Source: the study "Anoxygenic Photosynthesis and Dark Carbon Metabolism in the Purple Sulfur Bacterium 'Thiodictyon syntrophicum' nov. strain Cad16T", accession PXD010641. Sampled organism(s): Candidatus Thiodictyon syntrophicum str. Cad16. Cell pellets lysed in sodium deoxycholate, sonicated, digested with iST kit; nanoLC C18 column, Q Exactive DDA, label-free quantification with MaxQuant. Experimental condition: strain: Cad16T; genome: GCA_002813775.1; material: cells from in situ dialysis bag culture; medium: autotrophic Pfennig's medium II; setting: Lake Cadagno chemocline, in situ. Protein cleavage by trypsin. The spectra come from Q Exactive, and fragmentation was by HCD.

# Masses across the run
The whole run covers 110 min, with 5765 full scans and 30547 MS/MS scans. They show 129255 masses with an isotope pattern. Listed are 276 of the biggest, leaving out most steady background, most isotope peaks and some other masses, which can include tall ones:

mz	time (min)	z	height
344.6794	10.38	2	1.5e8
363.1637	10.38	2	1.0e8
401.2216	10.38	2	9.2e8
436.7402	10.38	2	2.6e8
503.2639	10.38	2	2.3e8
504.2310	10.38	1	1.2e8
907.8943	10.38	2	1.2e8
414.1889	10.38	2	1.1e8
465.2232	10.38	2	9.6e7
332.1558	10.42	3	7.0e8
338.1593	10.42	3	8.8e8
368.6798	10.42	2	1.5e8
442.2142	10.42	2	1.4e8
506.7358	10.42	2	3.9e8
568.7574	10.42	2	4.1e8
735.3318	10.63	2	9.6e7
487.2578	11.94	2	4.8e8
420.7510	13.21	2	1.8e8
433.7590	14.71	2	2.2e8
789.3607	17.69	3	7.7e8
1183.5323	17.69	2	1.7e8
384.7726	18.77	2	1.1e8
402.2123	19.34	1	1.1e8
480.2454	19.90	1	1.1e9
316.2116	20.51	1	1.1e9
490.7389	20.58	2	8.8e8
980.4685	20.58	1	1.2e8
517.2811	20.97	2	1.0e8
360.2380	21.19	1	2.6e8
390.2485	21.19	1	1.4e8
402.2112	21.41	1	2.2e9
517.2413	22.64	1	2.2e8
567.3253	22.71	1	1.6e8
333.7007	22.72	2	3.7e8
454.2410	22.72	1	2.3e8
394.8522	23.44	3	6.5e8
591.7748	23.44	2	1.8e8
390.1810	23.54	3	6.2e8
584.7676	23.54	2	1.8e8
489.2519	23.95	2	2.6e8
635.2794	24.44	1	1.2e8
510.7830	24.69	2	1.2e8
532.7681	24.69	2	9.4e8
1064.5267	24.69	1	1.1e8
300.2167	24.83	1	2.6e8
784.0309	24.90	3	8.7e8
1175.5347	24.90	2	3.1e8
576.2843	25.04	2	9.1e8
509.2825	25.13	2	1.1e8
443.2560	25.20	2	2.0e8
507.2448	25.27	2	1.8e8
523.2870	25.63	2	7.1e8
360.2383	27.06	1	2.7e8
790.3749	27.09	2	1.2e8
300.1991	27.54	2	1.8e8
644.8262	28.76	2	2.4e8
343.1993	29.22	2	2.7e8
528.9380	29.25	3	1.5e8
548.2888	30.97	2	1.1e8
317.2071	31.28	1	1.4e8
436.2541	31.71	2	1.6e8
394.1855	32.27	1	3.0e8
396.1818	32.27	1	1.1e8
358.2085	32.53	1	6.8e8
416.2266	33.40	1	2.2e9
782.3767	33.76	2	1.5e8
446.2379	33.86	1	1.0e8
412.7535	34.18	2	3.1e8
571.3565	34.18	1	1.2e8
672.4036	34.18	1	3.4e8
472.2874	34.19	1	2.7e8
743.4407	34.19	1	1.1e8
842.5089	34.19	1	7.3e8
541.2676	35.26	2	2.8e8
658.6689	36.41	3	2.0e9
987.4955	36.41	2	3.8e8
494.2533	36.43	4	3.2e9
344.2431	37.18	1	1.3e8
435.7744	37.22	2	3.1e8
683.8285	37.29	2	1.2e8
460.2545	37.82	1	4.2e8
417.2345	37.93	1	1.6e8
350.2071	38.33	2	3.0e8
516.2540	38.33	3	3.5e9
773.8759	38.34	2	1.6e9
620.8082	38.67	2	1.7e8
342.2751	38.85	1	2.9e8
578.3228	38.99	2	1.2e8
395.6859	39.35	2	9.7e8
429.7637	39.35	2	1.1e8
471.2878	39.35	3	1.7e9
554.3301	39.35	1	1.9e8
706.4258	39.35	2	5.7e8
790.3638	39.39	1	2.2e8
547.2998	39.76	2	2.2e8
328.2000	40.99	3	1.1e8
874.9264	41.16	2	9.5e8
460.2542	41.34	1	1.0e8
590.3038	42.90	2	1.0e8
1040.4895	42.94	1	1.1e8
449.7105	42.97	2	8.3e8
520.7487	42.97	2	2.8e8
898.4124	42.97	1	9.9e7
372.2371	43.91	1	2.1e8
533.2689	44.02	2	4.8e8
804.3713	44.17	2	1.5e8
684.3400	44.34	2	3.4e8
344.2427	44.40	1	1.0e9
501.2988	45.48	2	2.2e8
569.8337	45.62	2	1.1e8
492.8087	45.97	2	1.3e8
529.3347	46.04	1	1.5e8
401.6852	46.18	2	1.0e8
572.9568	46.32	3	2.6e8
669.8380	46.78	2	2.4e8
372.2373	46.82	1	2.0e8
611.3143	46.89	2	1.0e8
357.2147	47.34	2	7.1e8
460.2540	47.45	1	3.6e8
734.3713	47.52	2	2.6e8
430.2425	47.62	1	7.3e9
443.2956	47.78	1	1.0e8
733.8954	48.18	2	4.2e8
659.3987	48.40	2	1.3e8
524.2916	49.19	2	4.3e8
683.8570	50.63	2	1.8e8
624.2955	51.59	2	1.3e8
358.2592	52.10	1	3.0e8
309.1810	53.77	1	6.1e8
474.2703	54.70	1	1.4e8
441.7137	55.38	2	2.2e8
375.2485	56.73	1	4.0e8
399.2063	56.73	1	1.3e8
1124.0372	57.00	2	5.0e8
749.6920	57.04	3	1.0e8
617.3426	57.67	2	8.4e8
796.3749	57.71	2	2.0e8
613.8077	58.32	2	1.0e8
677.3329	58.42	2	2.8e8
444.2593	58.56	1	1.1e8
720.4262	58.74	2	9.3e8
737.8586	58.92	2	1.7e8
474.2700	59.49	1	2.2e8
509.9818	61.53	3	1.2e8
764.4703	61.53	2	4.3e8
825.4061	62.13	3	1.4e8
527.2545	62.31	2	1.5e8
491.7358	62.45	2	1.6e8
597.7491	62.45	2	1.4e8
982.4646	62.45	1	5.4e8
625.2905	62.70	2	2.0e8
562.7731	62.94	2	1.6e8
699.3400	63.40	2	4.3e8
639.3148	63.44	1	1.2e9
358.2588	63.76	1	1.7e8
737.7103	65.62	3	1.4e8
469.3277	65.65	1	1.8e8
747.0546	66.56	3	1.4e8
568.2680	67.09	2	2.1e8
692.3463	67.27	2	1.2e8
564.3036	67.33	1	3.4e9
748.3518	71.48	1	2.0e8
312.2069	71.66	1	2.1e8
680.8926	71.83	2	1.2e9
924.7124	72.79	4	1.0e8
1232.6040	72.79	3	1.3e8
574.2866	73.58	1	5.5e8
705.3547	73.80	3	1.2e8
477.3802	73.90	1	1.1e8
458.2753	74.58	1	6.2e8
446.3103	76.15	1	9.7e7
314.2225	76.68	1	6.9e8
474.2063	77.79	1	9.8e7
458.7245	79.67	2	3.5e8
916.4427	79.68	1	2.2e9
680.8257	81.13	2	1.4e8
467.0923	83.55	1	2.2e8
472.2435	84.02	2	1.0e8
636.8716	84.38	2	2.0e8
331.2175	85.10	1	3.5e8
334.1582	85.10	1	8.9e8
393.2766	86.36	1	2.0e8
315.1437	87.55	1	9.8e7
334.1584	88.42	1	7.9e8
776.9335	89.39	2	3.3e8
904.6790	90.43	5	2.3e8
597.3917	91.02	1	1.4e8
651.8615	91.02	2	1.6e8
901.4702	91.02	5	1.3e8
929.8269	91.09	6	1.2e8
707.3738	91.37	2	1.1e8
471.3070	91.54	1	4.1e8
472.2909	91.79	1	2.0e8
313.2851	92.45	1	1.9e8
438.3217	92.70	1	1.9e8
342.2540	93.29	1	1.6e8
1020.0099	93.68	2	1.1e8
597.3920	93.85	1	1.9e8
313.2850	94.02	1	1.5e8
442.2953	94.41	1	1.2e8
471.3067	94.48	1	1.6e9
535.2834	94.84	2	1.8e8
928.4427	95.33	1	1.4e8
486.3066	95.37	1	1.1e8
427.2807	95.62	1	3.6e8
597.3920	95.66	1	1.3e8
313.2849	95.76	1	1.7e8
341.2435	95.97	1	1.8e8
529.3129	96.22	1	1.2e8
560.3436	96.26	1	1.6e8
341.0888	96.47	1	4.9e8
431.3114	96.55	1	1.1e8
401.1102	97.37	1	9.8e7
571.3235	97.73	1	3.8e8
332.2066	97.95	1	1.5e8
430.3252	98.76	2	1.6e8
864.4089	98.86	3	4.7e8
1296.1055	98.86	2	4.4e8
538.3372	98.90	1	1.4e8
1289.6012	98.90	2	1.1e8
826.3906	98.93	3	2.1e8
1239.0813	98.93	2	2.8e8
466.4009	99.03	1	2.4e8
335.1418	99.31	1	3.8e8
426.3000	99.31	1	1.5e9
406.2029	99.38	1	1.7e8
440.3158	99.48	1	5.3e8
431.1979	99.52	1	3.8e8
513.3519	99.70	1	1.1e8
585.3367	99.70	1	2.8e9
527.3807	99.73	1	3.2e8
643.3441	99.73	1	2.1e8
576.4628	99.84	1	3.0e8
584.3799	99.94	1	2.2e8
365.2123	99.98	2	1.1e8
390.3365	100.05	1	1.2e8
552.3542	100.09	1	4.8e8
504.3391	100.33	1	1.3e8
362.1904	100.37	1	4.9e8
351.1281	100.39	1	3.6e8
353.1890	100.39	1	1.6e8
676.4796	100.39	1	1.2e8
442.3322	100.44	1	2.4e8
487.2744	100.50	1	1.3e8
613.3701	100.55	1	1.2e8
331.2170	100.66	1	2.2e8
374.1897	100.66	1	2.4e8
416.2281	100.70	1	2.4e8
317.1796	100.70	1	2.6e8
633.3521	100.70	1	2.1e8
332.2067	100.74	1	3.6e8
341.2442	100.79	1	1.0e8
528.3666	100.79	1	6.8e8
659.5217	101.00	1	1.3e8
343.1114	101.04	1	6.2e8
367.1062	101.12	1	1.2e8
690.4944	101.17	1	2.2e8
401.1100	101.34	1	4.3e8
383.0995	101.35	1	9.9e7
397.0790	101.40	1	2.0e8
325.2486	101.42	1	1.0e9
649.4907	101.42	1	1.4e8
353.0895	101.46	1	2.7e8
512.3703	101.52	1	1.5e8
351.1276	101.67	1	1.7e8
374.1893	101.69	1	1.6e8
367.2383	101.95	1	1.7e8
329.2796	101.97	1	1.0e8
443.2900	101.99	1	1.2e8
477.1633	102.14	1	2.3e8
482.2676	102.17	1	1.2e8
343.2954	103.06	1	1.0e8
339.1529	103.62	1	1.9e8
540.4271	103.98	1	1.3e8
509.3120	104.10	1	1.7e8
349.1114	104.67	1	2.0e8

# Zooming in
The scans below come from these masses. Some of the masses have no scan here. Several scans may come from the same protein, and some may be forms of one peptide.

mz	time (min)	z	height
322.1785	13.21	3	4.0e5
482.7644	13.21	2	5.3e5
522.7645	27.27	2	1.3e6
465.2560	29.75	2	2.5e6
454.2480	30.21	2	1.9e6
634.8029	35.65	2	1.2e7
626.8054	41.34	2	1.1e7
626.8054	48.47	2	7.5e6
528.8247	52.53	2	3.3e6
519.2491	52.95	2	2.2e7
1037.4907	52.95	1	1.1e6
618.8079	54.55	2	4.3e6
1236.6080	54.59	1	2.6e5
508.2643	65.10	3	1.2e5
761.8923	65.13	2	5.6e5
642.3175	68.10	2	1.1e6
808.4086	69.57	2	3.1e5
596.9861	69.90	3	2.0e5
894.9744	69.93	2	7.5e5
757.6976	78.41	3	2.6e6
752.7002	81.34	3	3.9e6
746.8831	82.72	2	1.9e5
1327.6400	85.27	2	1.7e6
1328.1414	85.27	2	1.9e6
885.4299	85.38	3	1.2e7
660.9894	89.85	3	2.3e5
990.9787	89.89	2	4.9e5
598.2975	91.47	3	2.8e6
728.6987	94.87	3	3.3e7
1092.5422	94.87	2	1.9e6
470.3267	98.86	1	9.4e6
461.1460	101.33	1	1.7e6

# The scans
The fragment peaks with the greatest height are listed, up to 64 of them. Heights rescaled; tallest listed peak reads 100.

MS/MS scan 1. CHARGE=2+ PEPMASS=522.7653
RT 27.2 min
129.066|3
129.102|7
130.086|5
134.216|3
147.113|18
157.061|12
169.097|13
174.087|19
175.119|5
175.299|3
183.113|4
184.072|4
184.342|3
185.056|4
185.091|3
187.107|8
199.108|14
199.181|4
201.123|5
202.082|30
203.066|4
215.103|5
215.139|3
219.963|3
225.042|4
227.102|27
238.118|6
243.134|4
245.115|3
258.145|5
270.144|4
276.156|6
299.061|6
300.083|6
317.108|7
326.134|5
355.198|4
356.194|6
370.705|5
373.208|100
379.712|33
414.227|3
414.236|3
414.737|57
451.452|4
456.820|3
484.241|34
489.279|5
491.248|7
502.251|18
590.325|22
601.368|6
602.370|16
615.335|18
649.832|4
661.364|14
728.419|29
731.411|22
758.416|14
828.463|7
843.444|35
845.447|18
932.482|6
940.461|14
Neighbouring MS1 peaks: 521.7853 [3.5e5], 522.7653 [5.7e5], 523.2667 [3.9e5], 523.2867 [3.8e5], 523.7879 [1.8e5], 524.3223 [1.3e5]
Identified fragments: 373.208 y3, 843.444 y7, 484.241 y4-18, 202.082 b2, 728.419 y6, 227.102 EP internal, 174.087 a2, 615.335 y5, 147.113 y1, 502.251 y4, 199.108 EP-28 internal, 129.102 y1-18, 317.108 b3, 276.156 y2, 300.083 b3-17, 130.086 y1-17, 258.145 y2-18, 355.198 y3-18, 184.072 b2-18, 185.056 b2-17, 243.134 IE internal, 203.066 SD internal, 215.139 IE-28 internal
Leading candidate: NSDLIEPEK (confident)
Source protein: Periplasmic chaperone PpiD (THSYN_17745, A0A2K8UAK7, Candidatus Thiodictyon)

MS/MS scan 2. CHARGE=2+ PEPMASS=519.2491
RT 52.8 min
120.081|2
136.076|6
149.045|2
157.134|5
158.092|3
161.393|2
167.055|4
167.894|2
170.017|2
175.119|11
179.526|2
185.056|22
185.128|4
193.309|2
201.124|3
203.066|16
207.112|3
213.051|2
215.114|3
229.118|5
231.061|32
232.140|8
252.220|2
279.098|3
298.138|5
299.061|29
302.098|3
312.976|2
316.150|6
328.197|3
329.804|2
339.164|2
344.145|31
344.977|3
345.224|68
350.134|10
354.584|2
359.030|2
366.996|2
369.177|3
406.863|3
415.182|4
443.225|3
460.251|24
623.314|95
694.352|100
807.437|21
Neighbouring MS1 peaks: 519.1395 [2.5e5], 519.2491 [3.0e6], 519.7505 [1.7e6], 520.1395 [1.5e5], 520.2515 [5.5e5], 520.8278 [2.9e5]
Identified fragments: 694.352 y6, 623.314 y5, 345.224 y3, 231.061 b2, 344.145 b3, 460.251 y4, 807.437 y7, 203.066 a2, 175.119 y1, 350.134 AYD internal, 232.140 y2, 316.150 a3, 136.076 Y immonium, 157.134 LA-28 internal, 229.118 DL internal, 415.182 b4, 185.128 LA internal, 279.098 YD internal, 443.225 y4-17, 201.124 DL-28 internal, 158.092 y1-17, 328.197 y3-17, 215.114 y2-17, 339.164 y6-17^2, 213.051 b2-18
Leading candidate: DDLAYDLGR (confident)
Source protein: Adenylyl-sulfate reductase subunit alpha (THSYN_16400, A0A2K8UBE1, Candidatus Thiodictyon)

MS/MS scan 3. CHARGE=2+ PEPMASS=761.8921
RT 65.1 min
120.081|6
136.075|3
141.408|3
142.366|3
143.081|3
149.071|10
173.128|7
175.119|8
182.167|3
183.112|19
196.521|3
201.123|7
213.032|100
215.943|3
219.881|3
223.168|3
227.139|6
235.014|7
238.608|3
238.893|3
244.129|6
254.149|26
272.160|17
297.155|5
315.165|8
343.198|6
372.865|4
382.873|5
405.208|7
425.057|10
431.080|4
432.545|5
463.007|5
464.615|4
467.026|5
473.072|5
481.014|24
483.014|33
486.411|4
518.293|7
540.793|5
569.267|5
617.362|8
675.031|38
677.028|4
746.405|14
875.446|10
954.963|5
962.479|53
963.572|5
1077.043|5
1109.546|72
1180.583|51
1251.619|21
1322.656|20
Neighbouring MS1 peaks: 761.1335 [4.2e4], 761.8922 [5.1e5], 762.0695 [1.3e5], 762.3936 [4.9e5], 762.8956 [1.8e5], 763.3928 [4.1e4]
Identified fragments: 1109.546 y9, 962.479 y8, 1180.583 y10, 254.149 b3-18, 1251.619 y11, 1322.656 y12, 183.112 b2-18, 272.160 b3, 746.405 y6, 875.446 y7, 315.165 TAAA internal, 175.119 y1, 617.362 y5, 405.208 y3, 518.293 y4, 201.123 b2, 173.128 a2, 120.081 F immonium, 343.198 b4, 244.129 TAA internal, 143.081 AA internal
Leading candidate: VTAAAFSEEVLTER (confident)
Source protein: Periplasmic chaperone PpiD (THSYN_17745, A0A2K8UAK7, Candidatus Thiodictyon)

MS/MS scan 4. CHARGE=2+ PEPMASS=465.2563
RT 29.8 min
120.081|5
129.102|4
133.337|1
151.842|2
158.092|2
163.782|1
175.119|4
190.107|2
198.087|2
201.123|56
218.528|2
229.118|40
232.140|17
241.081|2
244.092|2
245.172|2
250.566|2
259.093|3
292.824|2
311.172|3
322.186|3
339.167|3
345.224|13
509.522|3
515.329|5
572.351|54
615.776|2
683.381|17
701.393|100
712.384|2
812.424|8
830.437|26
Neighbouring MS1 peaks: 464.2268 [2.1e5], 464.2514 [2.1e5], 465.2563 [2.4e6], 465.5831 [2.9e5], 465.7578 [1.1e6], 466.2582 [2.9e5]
Identified fragments: 701.393 y7, 201.123 a2, 572.351 y6, 229.118 b2, 830.437 y8, 683.381 y7-18, 232.140 y2, 345.224 y3, 812.424 y8-18, 515.329 y5, 175.119 y1, 259.093 EE internal, 241.081 EE-18 internal, 244.092 EGG internal, 158.092 y1-17
Leading candidate: VEEGGLIGR (confident)
Source protein: Periplasmic chaperone PpiD (THSYN_17745, A0A2K8UAK7, Candidatus Thiodictyon)

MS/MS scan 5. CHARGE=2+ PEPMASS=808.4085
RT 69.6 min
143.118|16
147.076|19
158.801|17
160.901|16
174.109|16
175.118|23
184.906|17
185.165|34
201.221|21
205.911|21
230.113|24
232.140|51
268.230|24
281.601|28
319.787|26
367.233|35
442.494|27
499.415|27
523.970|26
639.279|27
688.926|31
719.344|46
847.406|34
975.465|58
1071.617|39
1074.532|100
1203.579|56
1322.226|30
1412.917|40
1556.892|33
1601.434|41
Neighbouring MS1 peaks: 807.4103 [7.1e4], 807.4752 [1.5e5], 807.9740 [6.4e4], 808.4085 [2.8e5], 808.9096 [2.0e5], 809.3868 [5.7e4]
Identified fragments: 1074.532 y9, 975.465 y8, 1203.579 y10, 232.140 y2, 719.344 y6, 847.406 y7, 175.118 y1
Leading candidate: ELGLEVQQSDWVGR (confident)
Source protein: Periplasmic chaperone PpiD (THSYN_17745, A0A2K8UAK7, Candidatus Thiodictyon)

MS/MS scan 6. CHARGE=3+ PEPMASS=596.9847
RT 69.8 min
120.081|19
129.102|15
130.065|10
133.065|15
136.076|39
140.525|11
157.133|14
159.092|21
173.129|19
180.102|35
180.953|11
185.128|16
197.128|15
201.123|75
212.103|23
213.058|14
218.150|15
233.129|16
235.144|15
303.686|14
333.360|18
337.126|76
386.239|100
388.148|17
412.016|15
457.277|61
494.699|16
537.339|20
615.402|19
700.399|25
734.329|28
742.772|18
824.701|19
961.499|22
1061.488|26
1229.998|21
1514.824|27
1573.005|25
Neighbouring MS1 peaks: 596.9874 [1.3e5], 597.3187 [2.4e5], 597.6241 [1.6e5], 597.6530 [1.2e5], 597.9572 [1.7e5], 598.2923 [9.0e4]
Identified fragments: 386.239 y4, 201.123 y2-17, 457.277 y5, 136.076 Y immonium, 700.399 b6, 537.339 b5, 129.102 y1-18, 218.150 y2
Leading candidate: LPNLVYETSDSLAPAAK (probable)
Source protein: Periplasmic chaperone PpiD (THSYN_17745, A0A2K8UAK7, Candidatus Thiodictyon)

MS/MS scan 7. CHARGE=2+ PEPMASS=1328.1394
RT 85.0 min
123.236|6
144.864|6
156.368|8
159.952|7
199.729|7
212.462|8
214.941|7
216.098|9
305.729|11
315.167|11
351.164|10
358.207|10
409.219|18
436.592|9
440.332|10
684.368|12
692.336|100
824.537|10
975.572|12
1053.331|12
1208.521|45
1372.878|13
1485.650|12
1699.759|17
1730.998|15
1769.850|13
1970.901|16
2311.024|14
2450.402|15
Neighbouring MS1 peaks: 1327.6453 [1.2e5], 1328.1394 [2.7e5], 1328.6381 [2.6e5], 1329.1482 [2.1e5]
Identified fragments: 692.336 y6, 1208.521 y11, 409.219 y3, 1699.759 y15, 1970.901 y18, 684.368 b8, 315.167 b4, 216.098 b3
Leading candidate: SGAVAQGLSAINTYIGSEQDPADYAR via the M+1 peak (probable)
Source protein: Adenylyl-sulfate reductase subunit alpha (THSYN_16400, A0A2K8UBE1, Candidatus Thiodictyon)

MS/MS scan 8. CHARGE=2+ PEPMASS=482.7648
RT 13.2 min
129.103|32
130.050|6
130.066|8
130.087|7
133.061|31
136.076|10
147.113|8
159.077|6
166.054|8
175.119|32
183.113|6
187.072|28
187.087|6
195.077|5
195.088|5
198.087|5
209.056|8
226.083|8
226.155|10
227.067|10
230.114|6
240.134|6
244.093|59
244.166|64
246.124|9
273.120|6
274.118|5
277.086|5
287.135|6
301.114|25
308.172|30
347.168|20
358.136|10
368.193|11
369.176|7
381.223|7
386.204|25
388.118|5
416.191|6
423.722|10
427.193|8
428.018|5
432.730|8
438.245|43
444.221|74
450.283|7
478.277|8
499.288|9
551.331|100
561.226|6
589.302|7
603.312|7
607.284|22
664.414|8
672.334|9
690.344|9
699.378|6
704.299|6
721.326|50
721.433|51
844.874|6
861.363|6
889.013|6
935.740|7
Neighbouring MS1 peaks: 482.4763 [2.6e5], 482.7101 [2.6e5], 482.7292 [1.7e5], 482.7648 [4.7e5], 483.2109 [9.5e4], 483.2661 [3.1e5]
Identified fragments: 551.331 y5, 244.166 y2, 244.093 b3, 721.433 y7, 438.245 y4, 129.103 y1-18, 308.172 LGH internal, 301.114 b4, 226.155 y2-18, 664.414 y6, 147.113 y1, 226.083 b3-18, 381.223 y3, 130.087 y1-17, 273.120 a4
Leading candidate: GGEGILGHPK (confident)
Source protein: Periplasmic chaperone PpiD (THSYN_17745, A0A2K8UAK7, Candidatus Thiodictyon)

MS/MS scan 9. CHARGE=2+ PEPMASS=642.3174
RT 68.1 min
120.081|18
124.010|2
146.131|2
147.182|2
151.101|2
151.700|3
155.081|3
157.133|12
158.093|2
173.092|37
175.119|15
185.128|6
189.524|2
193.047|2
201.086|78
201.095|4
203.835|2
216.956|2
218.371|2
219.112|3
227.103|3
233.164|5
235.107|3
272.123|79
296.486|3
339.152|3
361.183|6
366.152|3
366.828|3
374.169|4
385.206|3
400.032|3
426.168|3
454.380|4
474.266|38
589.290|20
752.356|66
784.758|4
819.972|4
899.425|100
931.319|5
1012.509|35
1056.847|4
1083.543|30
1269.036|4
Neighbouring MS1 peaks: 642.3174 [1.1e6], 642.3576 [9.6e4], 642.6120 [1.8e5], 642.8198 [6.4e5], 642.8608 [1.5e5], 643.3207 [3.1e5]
Identified fragments: 899.425 y7, 272.123 b3, 201.086 b2, 752.356 y6, 474.266 y4, 173.092 a2, 1012.509 y8, 1083.543 y9, 589.290 y5, 120.081 F immonium, 175.119 y1, 157.133 AL-28 internal, 361.183 y3, 185.128 AL internal, 385.206 b4, 426.168 FYD internal, 158.093 y1-17
Leading candidate: AEALFYDLGER (confident)
Source protein: Periplasmic chaperone PpiD (THSYN_17745, A0A2K8UAK7, Candidatus Thiodictyon)

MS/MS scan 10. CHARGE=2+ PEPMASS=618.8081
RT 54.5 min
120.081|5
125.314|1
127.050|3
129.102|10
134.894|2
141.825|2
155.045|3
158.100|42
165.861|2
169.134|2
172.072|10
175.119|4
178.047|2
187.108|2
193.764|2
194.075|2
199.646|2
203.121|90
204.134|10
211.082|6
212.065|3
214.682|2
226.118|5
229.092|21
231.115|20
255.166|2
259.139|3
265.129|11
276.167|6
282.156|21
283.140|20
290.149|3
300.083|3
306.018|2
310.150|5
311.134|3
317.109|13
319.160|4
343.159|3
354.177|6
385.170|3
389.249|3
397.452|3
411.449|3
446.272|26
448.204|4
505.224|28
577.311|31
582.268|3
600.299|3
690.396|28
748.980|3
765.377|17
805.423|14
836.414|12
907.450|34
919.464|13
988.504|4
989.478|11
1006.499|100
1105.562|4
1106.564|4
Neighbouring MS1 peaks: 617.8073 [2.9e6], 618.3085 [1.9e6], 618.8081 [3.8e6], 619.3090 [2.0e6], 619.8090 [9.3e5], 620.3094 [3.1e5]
Identified fragments: 1006.499 y9, 203.121 a2, 577.311 y5, 690.396 y6, 446.272 y4, 231.115 b2, 805.423 y7, 919.464 y8, 317.109 SND internal, 989.478 y9-17, 276.167 y2, 1106.564 y10 iso1, 175.119 y1, 1105.562 y10, 343.159 NDL internal, 259.139 y2-17, 389.249 y3, 290.149 a3, 187.108 VS internal
Leading candidate: MVSNDLMGITR (confident)
Source protein: Adenylyl-sulfate reductase subunit alpha (THSYN_16400, A0A2K8UBE1, Candidatus Thiodictyon)
Likely interfering peptide: GNGVAAFLGEDGK (2+, m/z 617.81): 172.072 b2, 204.134 y2, 229.092 b3, 319.160 y3, 448.204 y4, 505.224 y5, 765.377 y7, 836.414 y8, 907.450 y9

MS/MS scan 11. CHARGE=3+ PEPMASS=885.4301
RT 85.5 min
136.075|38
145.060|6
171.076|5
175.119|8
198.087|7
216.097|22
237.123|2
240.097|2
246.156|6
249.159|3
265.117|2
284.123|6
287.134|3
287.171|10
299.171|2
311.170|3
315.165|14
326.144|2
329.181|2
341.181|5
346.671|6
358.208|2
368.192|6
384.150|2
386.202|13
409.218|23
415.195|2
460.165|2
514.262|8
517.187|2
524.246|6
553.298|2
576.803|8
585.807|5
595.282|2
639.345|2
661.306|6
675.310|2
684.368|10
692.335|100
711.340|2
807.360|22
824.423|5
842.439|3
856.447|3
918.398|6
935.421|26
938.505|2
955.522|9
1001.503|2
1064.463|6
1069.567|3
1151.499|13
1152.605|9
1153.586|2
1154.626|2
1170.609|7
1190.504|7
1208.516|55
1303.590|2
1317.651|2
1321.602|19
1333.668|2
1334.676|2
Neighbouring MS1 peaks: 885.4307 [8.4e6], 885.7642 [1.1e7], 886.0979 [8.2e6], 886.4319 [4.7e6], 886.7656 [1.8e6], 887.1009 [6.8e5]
Identified fragments: 692.335 y6, 1208.516 y11, 136.075 Y immonium, 935.421 y8, 409.218 y3, 216.097 b3, 807.360 y7, 1321.602 y12, 315.165 b4, 386.202 b5, 1151.499 y10, 684.368 b8, 287.171 a4, 1152.605 b13-18, 955.522 b11, 175.119 y1, 514.262 b6, 1170.609 b13, 198.087 b3-18, 1190.504 y11-18, 368.192 b5-18, 246.156 y2, 145.060 b2, 1064.463 y9, 524.246 y4, 661.306 y12^2, 346.671 y6^2, 918.398 y8-17, 284.123 DPA internal, 824.423 b10-18, 1069.567 b12, 311.170 INT-18 internal, 842.439 b10, 329.181 INT internal, 358.208 a5, 237.123 TY-28 internal, 1334.676 b14 iso1, 595.282 y5, 1333.668 b14, 460.165 SEQD internal, 1303.590 y12-18, 1153.586 b13-17, 299.171 VAQ internal, 675.310 y6-17, 265.117 TY internal
Leading candidate: SGAVAQGLSAINTYIGSEQDPADYAR (confident)
Source protein: Adenylyl-sulfate reductase subunit alpha (THSYN_16400, A0A2K8UBE1, Candidatus Thiodictyon)

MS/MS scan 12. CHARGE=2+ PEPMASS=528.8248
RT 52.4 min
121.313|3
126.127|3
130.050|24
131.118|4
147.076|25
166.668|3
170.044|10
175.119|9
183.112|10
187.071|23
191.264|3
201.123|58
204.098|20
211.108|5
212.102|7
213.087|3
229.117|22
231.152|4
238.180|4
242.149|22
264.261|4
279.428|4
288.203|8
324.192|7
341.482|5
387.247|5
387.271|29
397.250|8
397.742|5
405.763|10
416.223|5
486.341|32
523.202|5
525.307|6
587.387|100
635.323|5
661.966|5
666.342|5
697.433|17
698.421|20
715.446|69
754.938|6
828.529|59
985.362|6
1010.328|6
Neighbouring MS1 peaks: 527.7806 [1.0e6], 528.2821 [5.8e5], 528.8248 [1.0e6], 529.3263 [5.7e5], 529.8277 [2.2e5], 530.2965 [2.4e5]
Identified fragments: 587.387 y5, 715.446 y6, 828.529 y7, 201.123 a2, 486.341 y4, 387.271 y3, 229.117 b2, 242.149 LQ internal, 698.421 y6-17, 697.433 y6-18, 405.763 y7-18^2, 175.119 y1, 288.203 y2, 324.192 b3-18, 211.108 b2-18
Leading candidate: EVLQTVVLR (confident)
Source protein: Periplasmic chaperone PpiD (THSYN_17745, A0A2K8UAK7, Candidatus Thiodictyon)

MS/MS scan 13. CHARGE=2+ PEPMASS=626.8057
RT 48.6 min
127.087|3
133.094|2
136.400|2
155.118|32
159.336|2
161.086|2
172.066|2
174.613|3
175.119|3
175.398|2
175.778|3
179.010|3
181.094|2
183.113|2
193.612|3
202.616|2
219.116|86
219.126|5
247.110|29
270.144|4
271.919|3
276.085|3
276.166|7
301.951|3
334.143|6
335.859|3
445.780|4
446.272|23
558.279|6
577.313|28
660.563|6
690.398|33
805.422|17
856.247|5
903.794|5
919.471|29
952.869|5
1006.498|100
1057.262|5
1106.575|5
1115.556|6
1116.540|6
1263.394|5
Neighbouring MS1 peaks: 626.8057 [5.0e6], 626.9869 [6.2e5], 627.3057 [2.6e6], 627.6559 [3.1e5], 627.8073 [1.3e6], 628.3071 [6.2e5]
Relative to scan 10, this peptide measures about 16.00 Da heavier. Recurring here: scan 10's y1, y2, y4, y5, y6, y7, y8 and y9. Moved by the same mass: that scan's b2 to 247.110.
Identified fragments: 1006.498 y9, 219.116 a2, 690.398 y6, 919.471 y8, 247.110 b2, 577.313 y5, 446.272 y4, 805.422 y7, 276.166 y2, 334.143 b3, 270.144 b3-64, 175.119 y1, 183.113 b2-64
Leading candidate: M[Oxidation]VSNDLMGITR (confident)
Source protein: Adenylyl-sulfate reductase subunit alpha (THSYN_16400, A0A2K8UBE1, Candidatus Thiodictyon)

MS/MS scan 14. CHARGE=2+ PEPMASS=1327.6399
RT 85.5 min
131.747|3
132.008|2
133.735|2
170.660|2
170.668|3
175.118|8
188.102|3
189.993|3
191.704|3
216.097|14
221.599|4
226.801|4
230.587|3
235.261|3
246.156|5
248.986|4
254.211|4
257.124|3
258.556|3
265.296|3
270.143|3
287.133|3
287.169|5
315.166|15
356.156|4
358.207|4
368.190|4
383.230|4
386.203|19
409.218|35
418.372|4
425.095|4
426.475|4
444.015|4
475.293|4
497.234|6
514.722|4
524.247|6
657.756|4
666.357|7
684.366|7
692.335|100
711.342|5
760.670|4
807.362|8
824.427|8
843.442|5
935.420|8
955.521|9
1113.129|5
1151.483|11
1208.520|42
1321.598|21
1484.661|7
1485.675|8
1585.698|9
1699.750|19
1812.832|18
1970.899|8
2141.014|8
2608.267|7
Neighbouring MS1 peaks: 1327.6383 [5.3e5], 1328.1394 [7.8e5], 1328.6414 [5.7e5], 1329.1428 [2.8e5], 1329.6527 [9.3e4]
The same neutral mass as scan 11, at another charge and at about the same time. The peaks in common include scan 11's y3, y4, y6, y7, y8, y10, y11 and y12.
Identified fragments: 692.335 y6, 1208.520 y11, 409.218 y3, 1321.598 y12, 1699.750 y15, 386.203 b5, 1812.832 y16, 315.166 b4, 216.097 b3, 1151.483 y10, 1585.698 y14, 955.521 b11, 175.118 y1, 807.362 y7, 1485.675 y13 iso1, 1970.899 y18, 824.427 b10-18, 2141.014 y20, 935.420 y8, 684.366 b8, 1484.661 y13, 666.357 b8-18, 497.234 b6-17, 524.247 y4, 246.156 y2, 287.169 a4, 358.207 a5, 368.190 b5-18, 257.124 AQG internal, 188.102 a3
Leading candidate: SGAVAQGLSAINTYIGSEQDPADYAR (confident)
Source protein: Adenylyl-sulfate reductase subunit alpha (THSYN_16400, A0A2K8UBE1, Candidatus Thiodictyon)

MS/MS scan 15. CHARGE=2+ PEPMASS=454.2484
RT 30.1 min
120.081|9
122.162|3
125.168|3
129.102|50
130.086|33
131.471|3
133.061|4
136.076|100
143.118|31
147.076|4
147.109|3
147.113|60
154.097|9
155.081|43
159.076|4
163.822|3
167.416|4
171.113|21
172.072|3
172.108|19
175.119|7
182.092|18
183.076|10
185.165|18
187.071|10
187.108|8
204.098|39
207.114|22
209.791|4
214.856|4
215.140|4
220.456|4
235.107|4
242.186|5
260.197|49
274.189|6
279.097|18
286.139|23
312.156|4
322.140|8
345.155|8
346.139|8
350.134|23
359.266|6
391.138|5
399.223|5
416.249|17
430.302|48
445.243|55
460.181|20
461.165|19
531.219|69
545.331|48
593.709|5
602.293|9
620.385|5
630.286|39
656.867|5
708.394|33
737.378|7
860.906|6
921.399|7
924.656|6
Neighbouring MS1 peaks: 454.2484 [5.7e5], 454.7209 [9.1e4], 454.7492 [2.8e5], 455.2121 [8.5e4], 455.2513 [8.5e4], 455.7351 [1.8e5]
Identified fragments: 136.076 Y immonium, 531.219 b5-18, 147.113 y1, 445.243 p-18^2, 129.102 y1-18, 260.197 y2, 430.302 y4, 545.331 y5, 630.286 b6-18, 130.086 y1-17, 708.394 y6, 143.118 AV-28 internal, 286.139 DAV internal, 350.134 AYD internal, 207.114 AY-28 internal, 171.113 AV internal, 460.181 b4-18, 172.108 a2, 461.165 b4-17, 182.092 b2-18, 279.097 YD internal, 183.076 b2-17, 187.071 DA internal, 346.139 b3-17, 345.155 b3-18, 359.266 y3, 399.223 DAVI internal, 242.186 y2-18, 235.107 AY internal, 159.076 DA-28 internal
Leading candidate: QAYDAVIK (confident)
Source protein: Periplasmic chaperone PpiD (THSYN_17745, A0A2K8UAK7, Candidatus Thiodictyon)

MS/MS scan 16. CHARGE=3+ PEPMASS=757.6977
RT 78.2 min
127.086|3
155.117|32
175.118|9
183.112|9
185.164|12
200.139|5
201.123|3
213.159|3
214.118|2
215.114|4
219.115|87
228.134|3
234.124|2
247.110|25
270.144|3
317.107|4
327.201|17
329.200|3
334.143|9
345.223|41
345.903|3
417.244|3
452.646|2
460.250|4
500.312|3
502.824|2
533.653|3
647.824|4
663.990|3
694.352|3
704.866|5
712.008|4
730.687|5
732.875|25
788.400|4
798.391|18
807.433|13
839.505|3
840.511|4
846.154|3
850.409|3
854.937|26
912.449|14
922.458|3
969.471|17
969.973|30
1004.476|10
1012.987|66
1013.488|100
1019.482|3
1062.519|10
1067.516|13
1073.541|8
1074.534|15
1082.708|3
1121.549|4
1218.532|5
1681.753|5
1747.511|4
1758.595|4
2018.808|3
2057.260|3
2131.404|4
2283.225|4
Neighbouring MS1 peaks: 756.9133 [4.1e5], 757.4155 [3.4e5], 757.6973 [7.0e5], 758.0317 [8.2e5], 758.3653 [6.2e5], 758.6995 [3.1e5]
Compared with scan 13, the neutral mass is about 1018.47 Da heavier. Recurring here: that scan's b2, b3 and y1.
Identified fragments: 1013.488 y18^2 iso1, 219.115 a2, 1012.987 y18^2, 345.223 y3, 969.973 y17^2 iso1, 854.937 y15^2, 732.875 y13^2, 247.110 b2, 798.391 y14^2, 969.471 y17^2, 912.449 y16^2, 807.433 y7, 1004.476 y18-17^2, 1062.519 y19^2, 334.143 b3, 175.118 y1, 183.112 b2-64, 647.824 y11^2, 317.107 SND internal, 460.250 y4, 215.114 y2-17, 694.352 y6, 1019.482 y9-18, 922.458 y8, 270.144 b3-64
Leading candidate: M[Oxidation]VSNDLMGITRDDLAYDLGR (confident)
Source protein: Adenylyl-sulfate reductase subunit alpha (THSYN_16400, A0A2K8UBE1, Candidatus Thiodictyon)
Likely interfering peptide: LVNIGDLGGWAAAQK (2+, m/z 756.91): 213.159 b2, 327.201 b3, 417.244 y4, 788.400 y8, 1073.541 y11

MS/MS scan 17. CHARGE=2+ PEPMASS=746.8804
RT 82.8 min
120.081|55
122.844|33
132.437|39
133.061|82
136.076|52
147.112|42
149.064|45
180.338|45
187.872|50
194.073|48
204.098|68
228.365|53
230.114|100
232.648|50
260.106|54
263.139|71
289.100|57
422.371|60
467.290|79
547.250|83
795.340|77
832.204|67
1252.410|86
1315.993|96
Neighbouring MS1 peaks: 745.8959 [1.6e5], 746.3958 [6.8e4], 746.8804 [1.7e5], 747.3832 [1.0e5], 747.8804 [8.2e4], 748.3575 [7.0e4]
Identified fragments: nothing assigned
Leading candidate: unassigned

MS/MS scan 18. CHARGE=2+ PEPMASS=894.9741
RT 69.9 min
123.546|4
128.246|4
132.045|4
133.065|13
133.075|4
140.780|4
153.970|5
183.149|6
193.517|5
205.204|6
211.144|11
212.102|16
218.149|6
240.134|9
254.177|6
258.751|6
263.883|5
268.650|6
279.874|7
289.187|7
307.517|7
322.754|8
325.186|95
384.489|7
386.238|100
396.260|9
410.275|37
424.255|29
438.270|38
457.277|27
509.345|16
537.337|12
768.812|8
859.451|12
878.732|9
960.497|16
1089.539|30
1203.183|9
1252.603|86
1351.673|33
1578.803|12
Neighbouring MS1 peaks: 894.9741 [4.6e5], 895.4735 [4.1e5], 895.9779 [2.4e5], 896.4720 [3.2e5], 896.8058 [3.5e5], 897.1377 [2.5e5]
Same neutral mass as scan 6, in a different charge state and at about the same time. Shared peaks include that scan's b5, y2, y4 and y5.
Identified fragments: 386.238 y4, 325.186 b3, 1252.603 y12, 438.270 b4, 410.275 a4, 1351.673 y13, 1089.539 y11, 424.255 PNLV internal, 457.277 y5, 960.497 y10, 212.102 PN internal, 509.345 a5, 537.337 b5, 1578.803 y15, 859.451 y9, 211.144 b2, 240.134 APA internal, 289.187 y3, 218.149 y2, 183.149 a2
Leading candidate: LPNLVYETSDSLAPAAK (confident)
Source protein: Periplasmic chaperone PpiD (THSYN_17745, A0A2K8UAK7, Candidatus Thiodictyon)

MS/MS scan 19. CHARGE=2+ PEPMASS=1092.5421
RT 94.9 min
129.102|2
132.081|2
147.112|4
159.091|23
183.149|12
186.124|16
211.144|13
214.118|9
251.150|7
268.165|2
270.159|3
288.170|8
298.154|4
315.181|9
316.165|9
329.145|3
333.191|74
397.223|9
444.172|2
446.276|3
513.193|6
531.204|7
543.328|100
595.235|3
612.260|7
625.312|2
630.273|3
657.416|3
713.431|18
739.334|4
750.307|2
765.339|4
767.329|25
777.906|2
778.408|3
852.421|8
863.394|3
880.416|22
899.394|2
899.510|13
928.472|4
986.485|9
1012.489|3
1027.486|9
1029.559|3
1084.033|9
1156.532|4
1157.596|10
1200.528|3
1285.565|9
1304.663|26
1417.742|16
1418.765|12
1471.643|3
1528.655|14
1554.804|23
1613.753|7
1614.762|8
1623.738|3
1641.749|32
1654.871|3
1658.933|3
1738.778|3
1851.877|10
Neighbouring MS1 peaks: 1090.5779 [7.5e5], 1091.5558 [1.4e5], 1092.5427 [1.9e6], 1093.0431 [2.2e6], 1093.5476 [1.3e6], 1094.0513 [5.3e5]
Identified fragments: 543.328 y4, 333.191 y2, 1641.749 b14, 1304.663 y10, 767.329 b7, 159.091 W immonium, 1554.804 y12, 880.416 b8, 713.431 y6, 1417.742 y11, 186.124 a2, 1528.655 b13, 211.144 LP internal, 899.510 y7, 183.149 LP-28 internal, 1851.877 b16, 1157.596 y9, 1027.486 b9, 214.118 b2, 316.165 y2-17, 1285.565 b11, 315.181 y2-18, 397.223 PIW internal, 1084.033 p-17^2, 852.421 a8, 1614.762 a14 iso1, 612.260 b6-18, 1613.753 a14, 251.150 HL internal, 531.204 b5, 513.193 b5-18, 147.112 y1, 1156.532 b10, 739.334 a7, 928.472 y15^2, 778.408 y12^2 iso1, 1471.643 b12, 446.276 y3, 329.145 b3, 1623.738 b14-18, 863.394 b8-17, 630.273 b6, 750.307 b7-17, 268.165 GLP internal, 777.906 y12^2, 129.102 y1-18, 444.172 b4
Leading candidate: NVDDSVHLFEEWGLPIWK (confident)
Source protein: Adenylyl-sulfate reductase subunit alpha (THSYN_16400, A0A2K8UBE1, Candidatus Thiodictyon)

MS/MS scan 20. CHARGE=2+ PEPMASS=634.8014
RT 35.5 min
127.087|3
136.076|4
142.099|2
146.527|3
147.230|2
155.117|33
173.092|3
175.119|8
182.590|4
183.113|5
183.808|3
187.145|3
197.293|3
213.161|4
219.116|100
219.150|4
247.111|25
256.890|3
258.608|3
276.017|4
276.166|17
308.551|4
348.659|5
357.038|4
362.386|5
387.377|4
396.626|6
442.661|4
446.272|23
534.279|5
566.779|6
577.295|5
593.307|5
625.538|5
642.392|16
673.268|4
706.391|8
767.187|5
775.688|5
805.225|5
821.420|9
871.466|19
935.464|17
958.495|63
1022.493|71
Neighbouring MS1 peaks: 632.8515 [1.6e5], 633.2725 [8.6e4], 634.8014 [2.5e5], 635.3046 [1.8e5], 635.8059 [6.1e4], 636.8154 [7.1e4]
Relative to scan 13, this peptide measures about 15.99 Da heavier. Recurring here: that scan's b2, y1, y2 and y4. Shifted by that mass: scan 13's y5 to 593.307, y6 to 706.391, y7 to 821.420, y8 to 935.464, y9 to 1022.493.
Identified fragments: 219.116 a2, 1022.493 y9, 958.495 y9-64, 247.111 b2, 446.272 y4, 871.466 y8-64, 276.166 y2, 935.464 y8, 642.392 y6-64, 821.420 y7, 706.391 y6, 175.119 y1, 593.307 y5, 183.113 b2-64
Leading candidate: M[Oxidation]VSNDLM[Oxidation]GITR (confident)
Source protein: Adenylyl-sulfate reductase subunit alpha (THSYN_16400, A0A2K8UBE1, Candidatus Thiodictyon)

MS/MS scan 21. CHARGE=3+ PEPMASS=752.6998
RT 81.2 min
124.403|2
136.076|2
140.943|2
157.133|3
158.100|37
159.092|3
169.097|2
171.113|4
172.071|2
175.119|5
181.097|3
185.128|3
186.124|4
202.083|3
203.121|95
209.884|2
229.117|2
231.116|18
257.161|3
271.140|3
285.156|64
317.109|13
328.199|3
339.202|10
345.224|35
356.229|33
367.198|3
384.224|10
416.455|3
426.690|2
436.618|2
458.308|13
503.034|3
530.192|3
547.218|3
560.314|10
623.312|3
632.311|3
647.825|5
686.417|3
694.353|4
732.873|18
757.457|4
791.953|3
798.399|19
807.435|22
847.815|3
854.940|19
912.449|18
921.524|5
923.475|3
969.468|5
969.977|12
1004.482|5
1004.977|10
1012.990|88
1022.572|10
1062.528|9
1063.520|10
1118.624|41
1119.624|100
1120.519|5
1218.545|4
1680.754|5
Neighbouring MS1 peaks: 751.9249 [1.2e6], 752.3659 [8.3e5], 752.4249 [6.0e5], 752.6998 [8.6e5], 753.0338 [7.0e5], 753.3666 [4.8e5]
Identified fragments: 203.121 a2, 1012.990 y18^2, 345.224 y3, 807.435 y7, 854.940 y15^2, 798.399 y14^2, 732.873 y13^2, 231.116 b2, 912.449 y16^2, 317.109 SND internal, 969.977 y17^2 iso1, 1004.977 y18-17^2 iso1, 1062.528 y19^2, 969.468 y17^2, 647.825 y11^2, 175.119 y1, 1004.482 y18-17^2, 171.113 GI internal, 694.353 y6, 185.128 LA internal, 623.312 y5, 328.199 y3-17, 547.218 b5, 530.192 b5-17, 202.083 SN internal, 157.133 LA-28 internal, 136.076 Y immonium, 229.117 DL internal
Leading candidate: MVSNDLMGITRDDLAYDLGR via the M+1 peak (confident)
Source protein: Adenylyl-sulfate reductase subunit alpha (THSYN_16400, A0A2K8UBE1, Candidatus Thiodictyon)

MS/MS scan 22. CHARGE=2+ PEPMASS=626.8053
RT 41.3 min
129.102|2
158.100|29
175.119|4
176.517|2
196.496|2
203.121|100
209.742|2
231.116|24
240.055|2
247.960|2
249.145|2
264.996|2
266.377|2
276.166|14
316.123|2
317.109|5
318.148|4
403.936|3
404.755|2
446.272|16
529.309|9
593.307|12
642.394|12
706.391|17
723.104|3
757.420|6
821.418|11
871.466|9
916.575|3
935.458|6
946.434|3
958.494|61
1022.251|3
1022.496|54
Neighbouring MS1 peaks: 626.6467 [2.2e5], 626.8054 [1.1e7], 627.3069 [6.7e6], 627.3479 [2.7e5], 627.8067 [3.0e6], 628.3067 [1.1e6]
The same precursor as scan 13, but 7 min earlier. A modification may sit on another residue here, which would move the fragments between the two sites. Recurring here: that scan's y1, y2 and y4.
Identified fragments: 203.121 a2, 958.494 y9-64, 1022.496 y9, 231.116 b2, 706.391 y6, 446.272 y4, 276.166 y2, 642.394 y6-64, 593.307 y5, 821.418 y7, 871.466 y8-64, 529.309 y5-64, 757.420 y7-64, 935.458 y8, 317.109 SND internal, 318.148 b3, 175.119 y1
Leading candidate: MVSNDLM[Oxidation]GITR (confident)
Source protein: Adenylyl-sulfate reductase subunit alpha (THSYN_16400, A0A2K8UBE1, Candidatus Thiodictyon)

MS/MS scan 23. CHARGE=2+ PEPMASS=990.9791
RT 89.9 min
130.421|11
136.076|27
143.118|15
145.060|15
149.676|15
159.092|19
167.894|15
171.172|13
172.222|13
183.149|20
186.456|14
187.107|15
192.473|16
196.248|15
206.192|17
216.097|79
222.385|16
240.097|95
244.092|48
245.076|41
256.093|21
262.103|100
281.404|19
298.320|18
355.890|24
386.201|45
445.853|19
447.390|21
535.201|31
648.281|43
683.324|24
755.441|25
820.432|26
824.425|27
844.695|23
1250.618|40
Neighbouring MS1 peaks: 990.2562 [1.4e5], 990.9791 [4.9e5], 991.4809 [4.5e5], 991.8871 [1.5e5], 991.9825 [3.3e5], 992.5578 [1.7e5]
Against scan 14, this peptide measures about 673.32 Da lighter. Recurring here: scan 14's b3 and b5. Shifted by that mass: that scan's y8 to 262.103 (y2 here), y11 to 535.201 (y5 here), y12 to 648.281 (y6 here).
Identified fragments: 262.103 y2, 216.097 b3, 244.092 y2-18, 386.201 b5, 648.281 y6, 245.076 y2-17, 535.201 y5, 824.425 b10-18, 136.076 Y immonium, 145.060 b2
Leading candidate: SGAVAQGLSAINTYIGSEQD (probable)
Source protein: Adenylyl-sulfate reductase subunit alpha (THSYN_16400, A0A2K8UBE1, Candidatus Thiodictyon)

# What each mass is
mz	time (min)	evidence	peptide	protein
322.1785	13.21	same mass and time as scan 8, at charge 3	GGEGILGHPK	Periplasmic chaperone PpiD (A0A2K8UAK7)
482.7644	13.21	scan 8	GGEGILGHPK	Periplasmic chaperone PpiD (A0A2K8UAK7)
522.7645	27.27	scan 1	NSDLIEPEK	Periplasmic chaperone PpiD (A0A2K8UAK7)
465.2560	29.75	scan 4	VEEGGLIGR	Periplasmic chaperone PpiD (A0A2K8UAK7)
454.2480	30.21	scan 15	QAYDAVIK	Periplasmic chaperone PpiD (A0A2K8UAK7)
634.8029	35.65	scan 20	M[Oxidation]VSNDLM[Oxidation]GITR	Adenylyl-sulfate reductase subunit alpha (A0A2K8UBE1)
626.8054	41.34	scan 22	MVSNDLM[Oxidation]GITR	Adenylyl-sulfate reductase subunit alpha (A0A2K8UBE1)
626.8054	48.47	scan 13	M[Oxidation]VSNDLMGITR	Adenylyl-sulfate reductase subunit alpha (A0A2K8UBE1)
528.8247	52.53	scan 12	EVLQTVVLR	Periplasmic chaperone PpiD (A0A2K8UAK7)
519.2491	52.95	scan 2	DDLAYDLGR	Adenylyl-sulfate reductase subunit alpha (A0A2K8UBE1)
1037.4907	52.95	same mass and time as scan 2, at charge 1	DDLAYDLGR	Adenylyl-sulfate reductase subunit alpha (A0A2K8UBE1)
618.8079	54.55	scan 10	MVSNDLMGITR	Adenylyl-sulfate reductase subunit alpha (A0A2K8UBE1)
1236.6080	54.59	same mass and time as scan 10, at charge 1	MVSNDLMGITR	Adenylyl-sulfate reductase subunit alpha (A0A2K8UBE1)
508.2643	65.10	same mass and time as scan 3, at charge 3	VTAAAFSEEVLTER	Periplasmic chaperone PpiD (A0A2K8UAK7)
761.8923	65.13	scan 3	VTAAAFSEEVLTER	Periplasmic chaperone PpiD (A0A2K8UAK7)
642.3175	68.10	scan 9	AEALFYDLGER	Periplasmic chaperone PpiD (A0A2K8UAK7)
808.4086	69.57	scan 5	ELGLEVQQSDWVGR	Periplasmic chaperone PpiD (A0A2K8UAK7)
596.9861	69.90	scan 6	LPNLVYETSDSLAPAAK	Periplasmic chaperone PpiD (A0A2K8UAK7)
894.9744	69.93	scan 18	LPNLVYETSDSLAPAAK	Periplasmic chaperone PpiD (A0A2K8UAK7)
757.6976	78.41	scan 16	M[Oxidation]VSNDLMGITRDDLAYDLGR	Adenylyl-sulfate reductase subunit alpha (A0A2K8UBE1)
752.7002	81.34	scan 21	MVSNDLMGITRDDLAYDLGR via the M+1 peak	Adenylyl-sulfate reductase subunit alpha (A0A2K8UBE1)
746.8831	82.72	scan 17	no label	-
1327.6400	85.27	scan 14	SGAVAQGLSAINTYIGSEQDPADYAR	Adenylyl-sulfate reductase subunit alpha (A0A2K8UBE1)
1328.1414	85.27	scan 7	SGAVAQGLSAINTYIGSEQDPADYAR via the M+1 peak	Adenylyl-sulfate reductase subunit alpha (A0A2K8UBE1)
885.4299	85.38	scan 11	SGAVAQGLSAINTYIGSEQDPADYAR	Adenylyl-sulfate reductase subunit alpha (A0A2K8UBE1)
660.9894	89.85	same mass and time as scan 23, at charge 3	SGAVAQGLSAINTYIGSEQD	Adenylyl-sulfate reductase subunit alpha (A0A2K8UBE1)
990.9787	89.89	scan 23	SGAVAQGLSAINTYIGSEQD	Adenylyl-sulfate reductase subunit alpha (A0A2K8UBE1)
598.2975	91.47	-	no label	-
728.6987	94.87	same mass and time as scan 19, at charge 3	NVDDSVHLFEEWGLPIWK	Adenylyl-sulfate reductase subunit alpha (A0A2K8UBE1)
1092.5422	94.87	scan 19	NVDDSVHLFEEWGLPIWK	Adenylyl-sulfate reductase subunit alpha (A0A2K8UBE1)
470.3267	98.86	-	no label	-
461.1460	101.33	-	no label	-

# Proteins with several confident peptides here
- Scans 1, 3, 4, 5, 6, 8, 9, 12, 15 and 18: 9 peptides of Periplasmic chaperone PpiD (THSYN_17745, A0A2K8UAK7, Candidatus Thiodictyon). These scans cover residues 392-433, 435-458, 460-477, 535-543 and 614-621 of its 639 residues.
- Scans 2, 7, 10, 11, 13, 14, 16, 19, 20, 21, 22 and 23: 6 peptides of Adenylyl-sulfate reductase subunit alpha (THSYN_16400, A0A2K8UBE1, Candidatus Thiodictyon). These scans cover residues 64-127 of its 679 residues.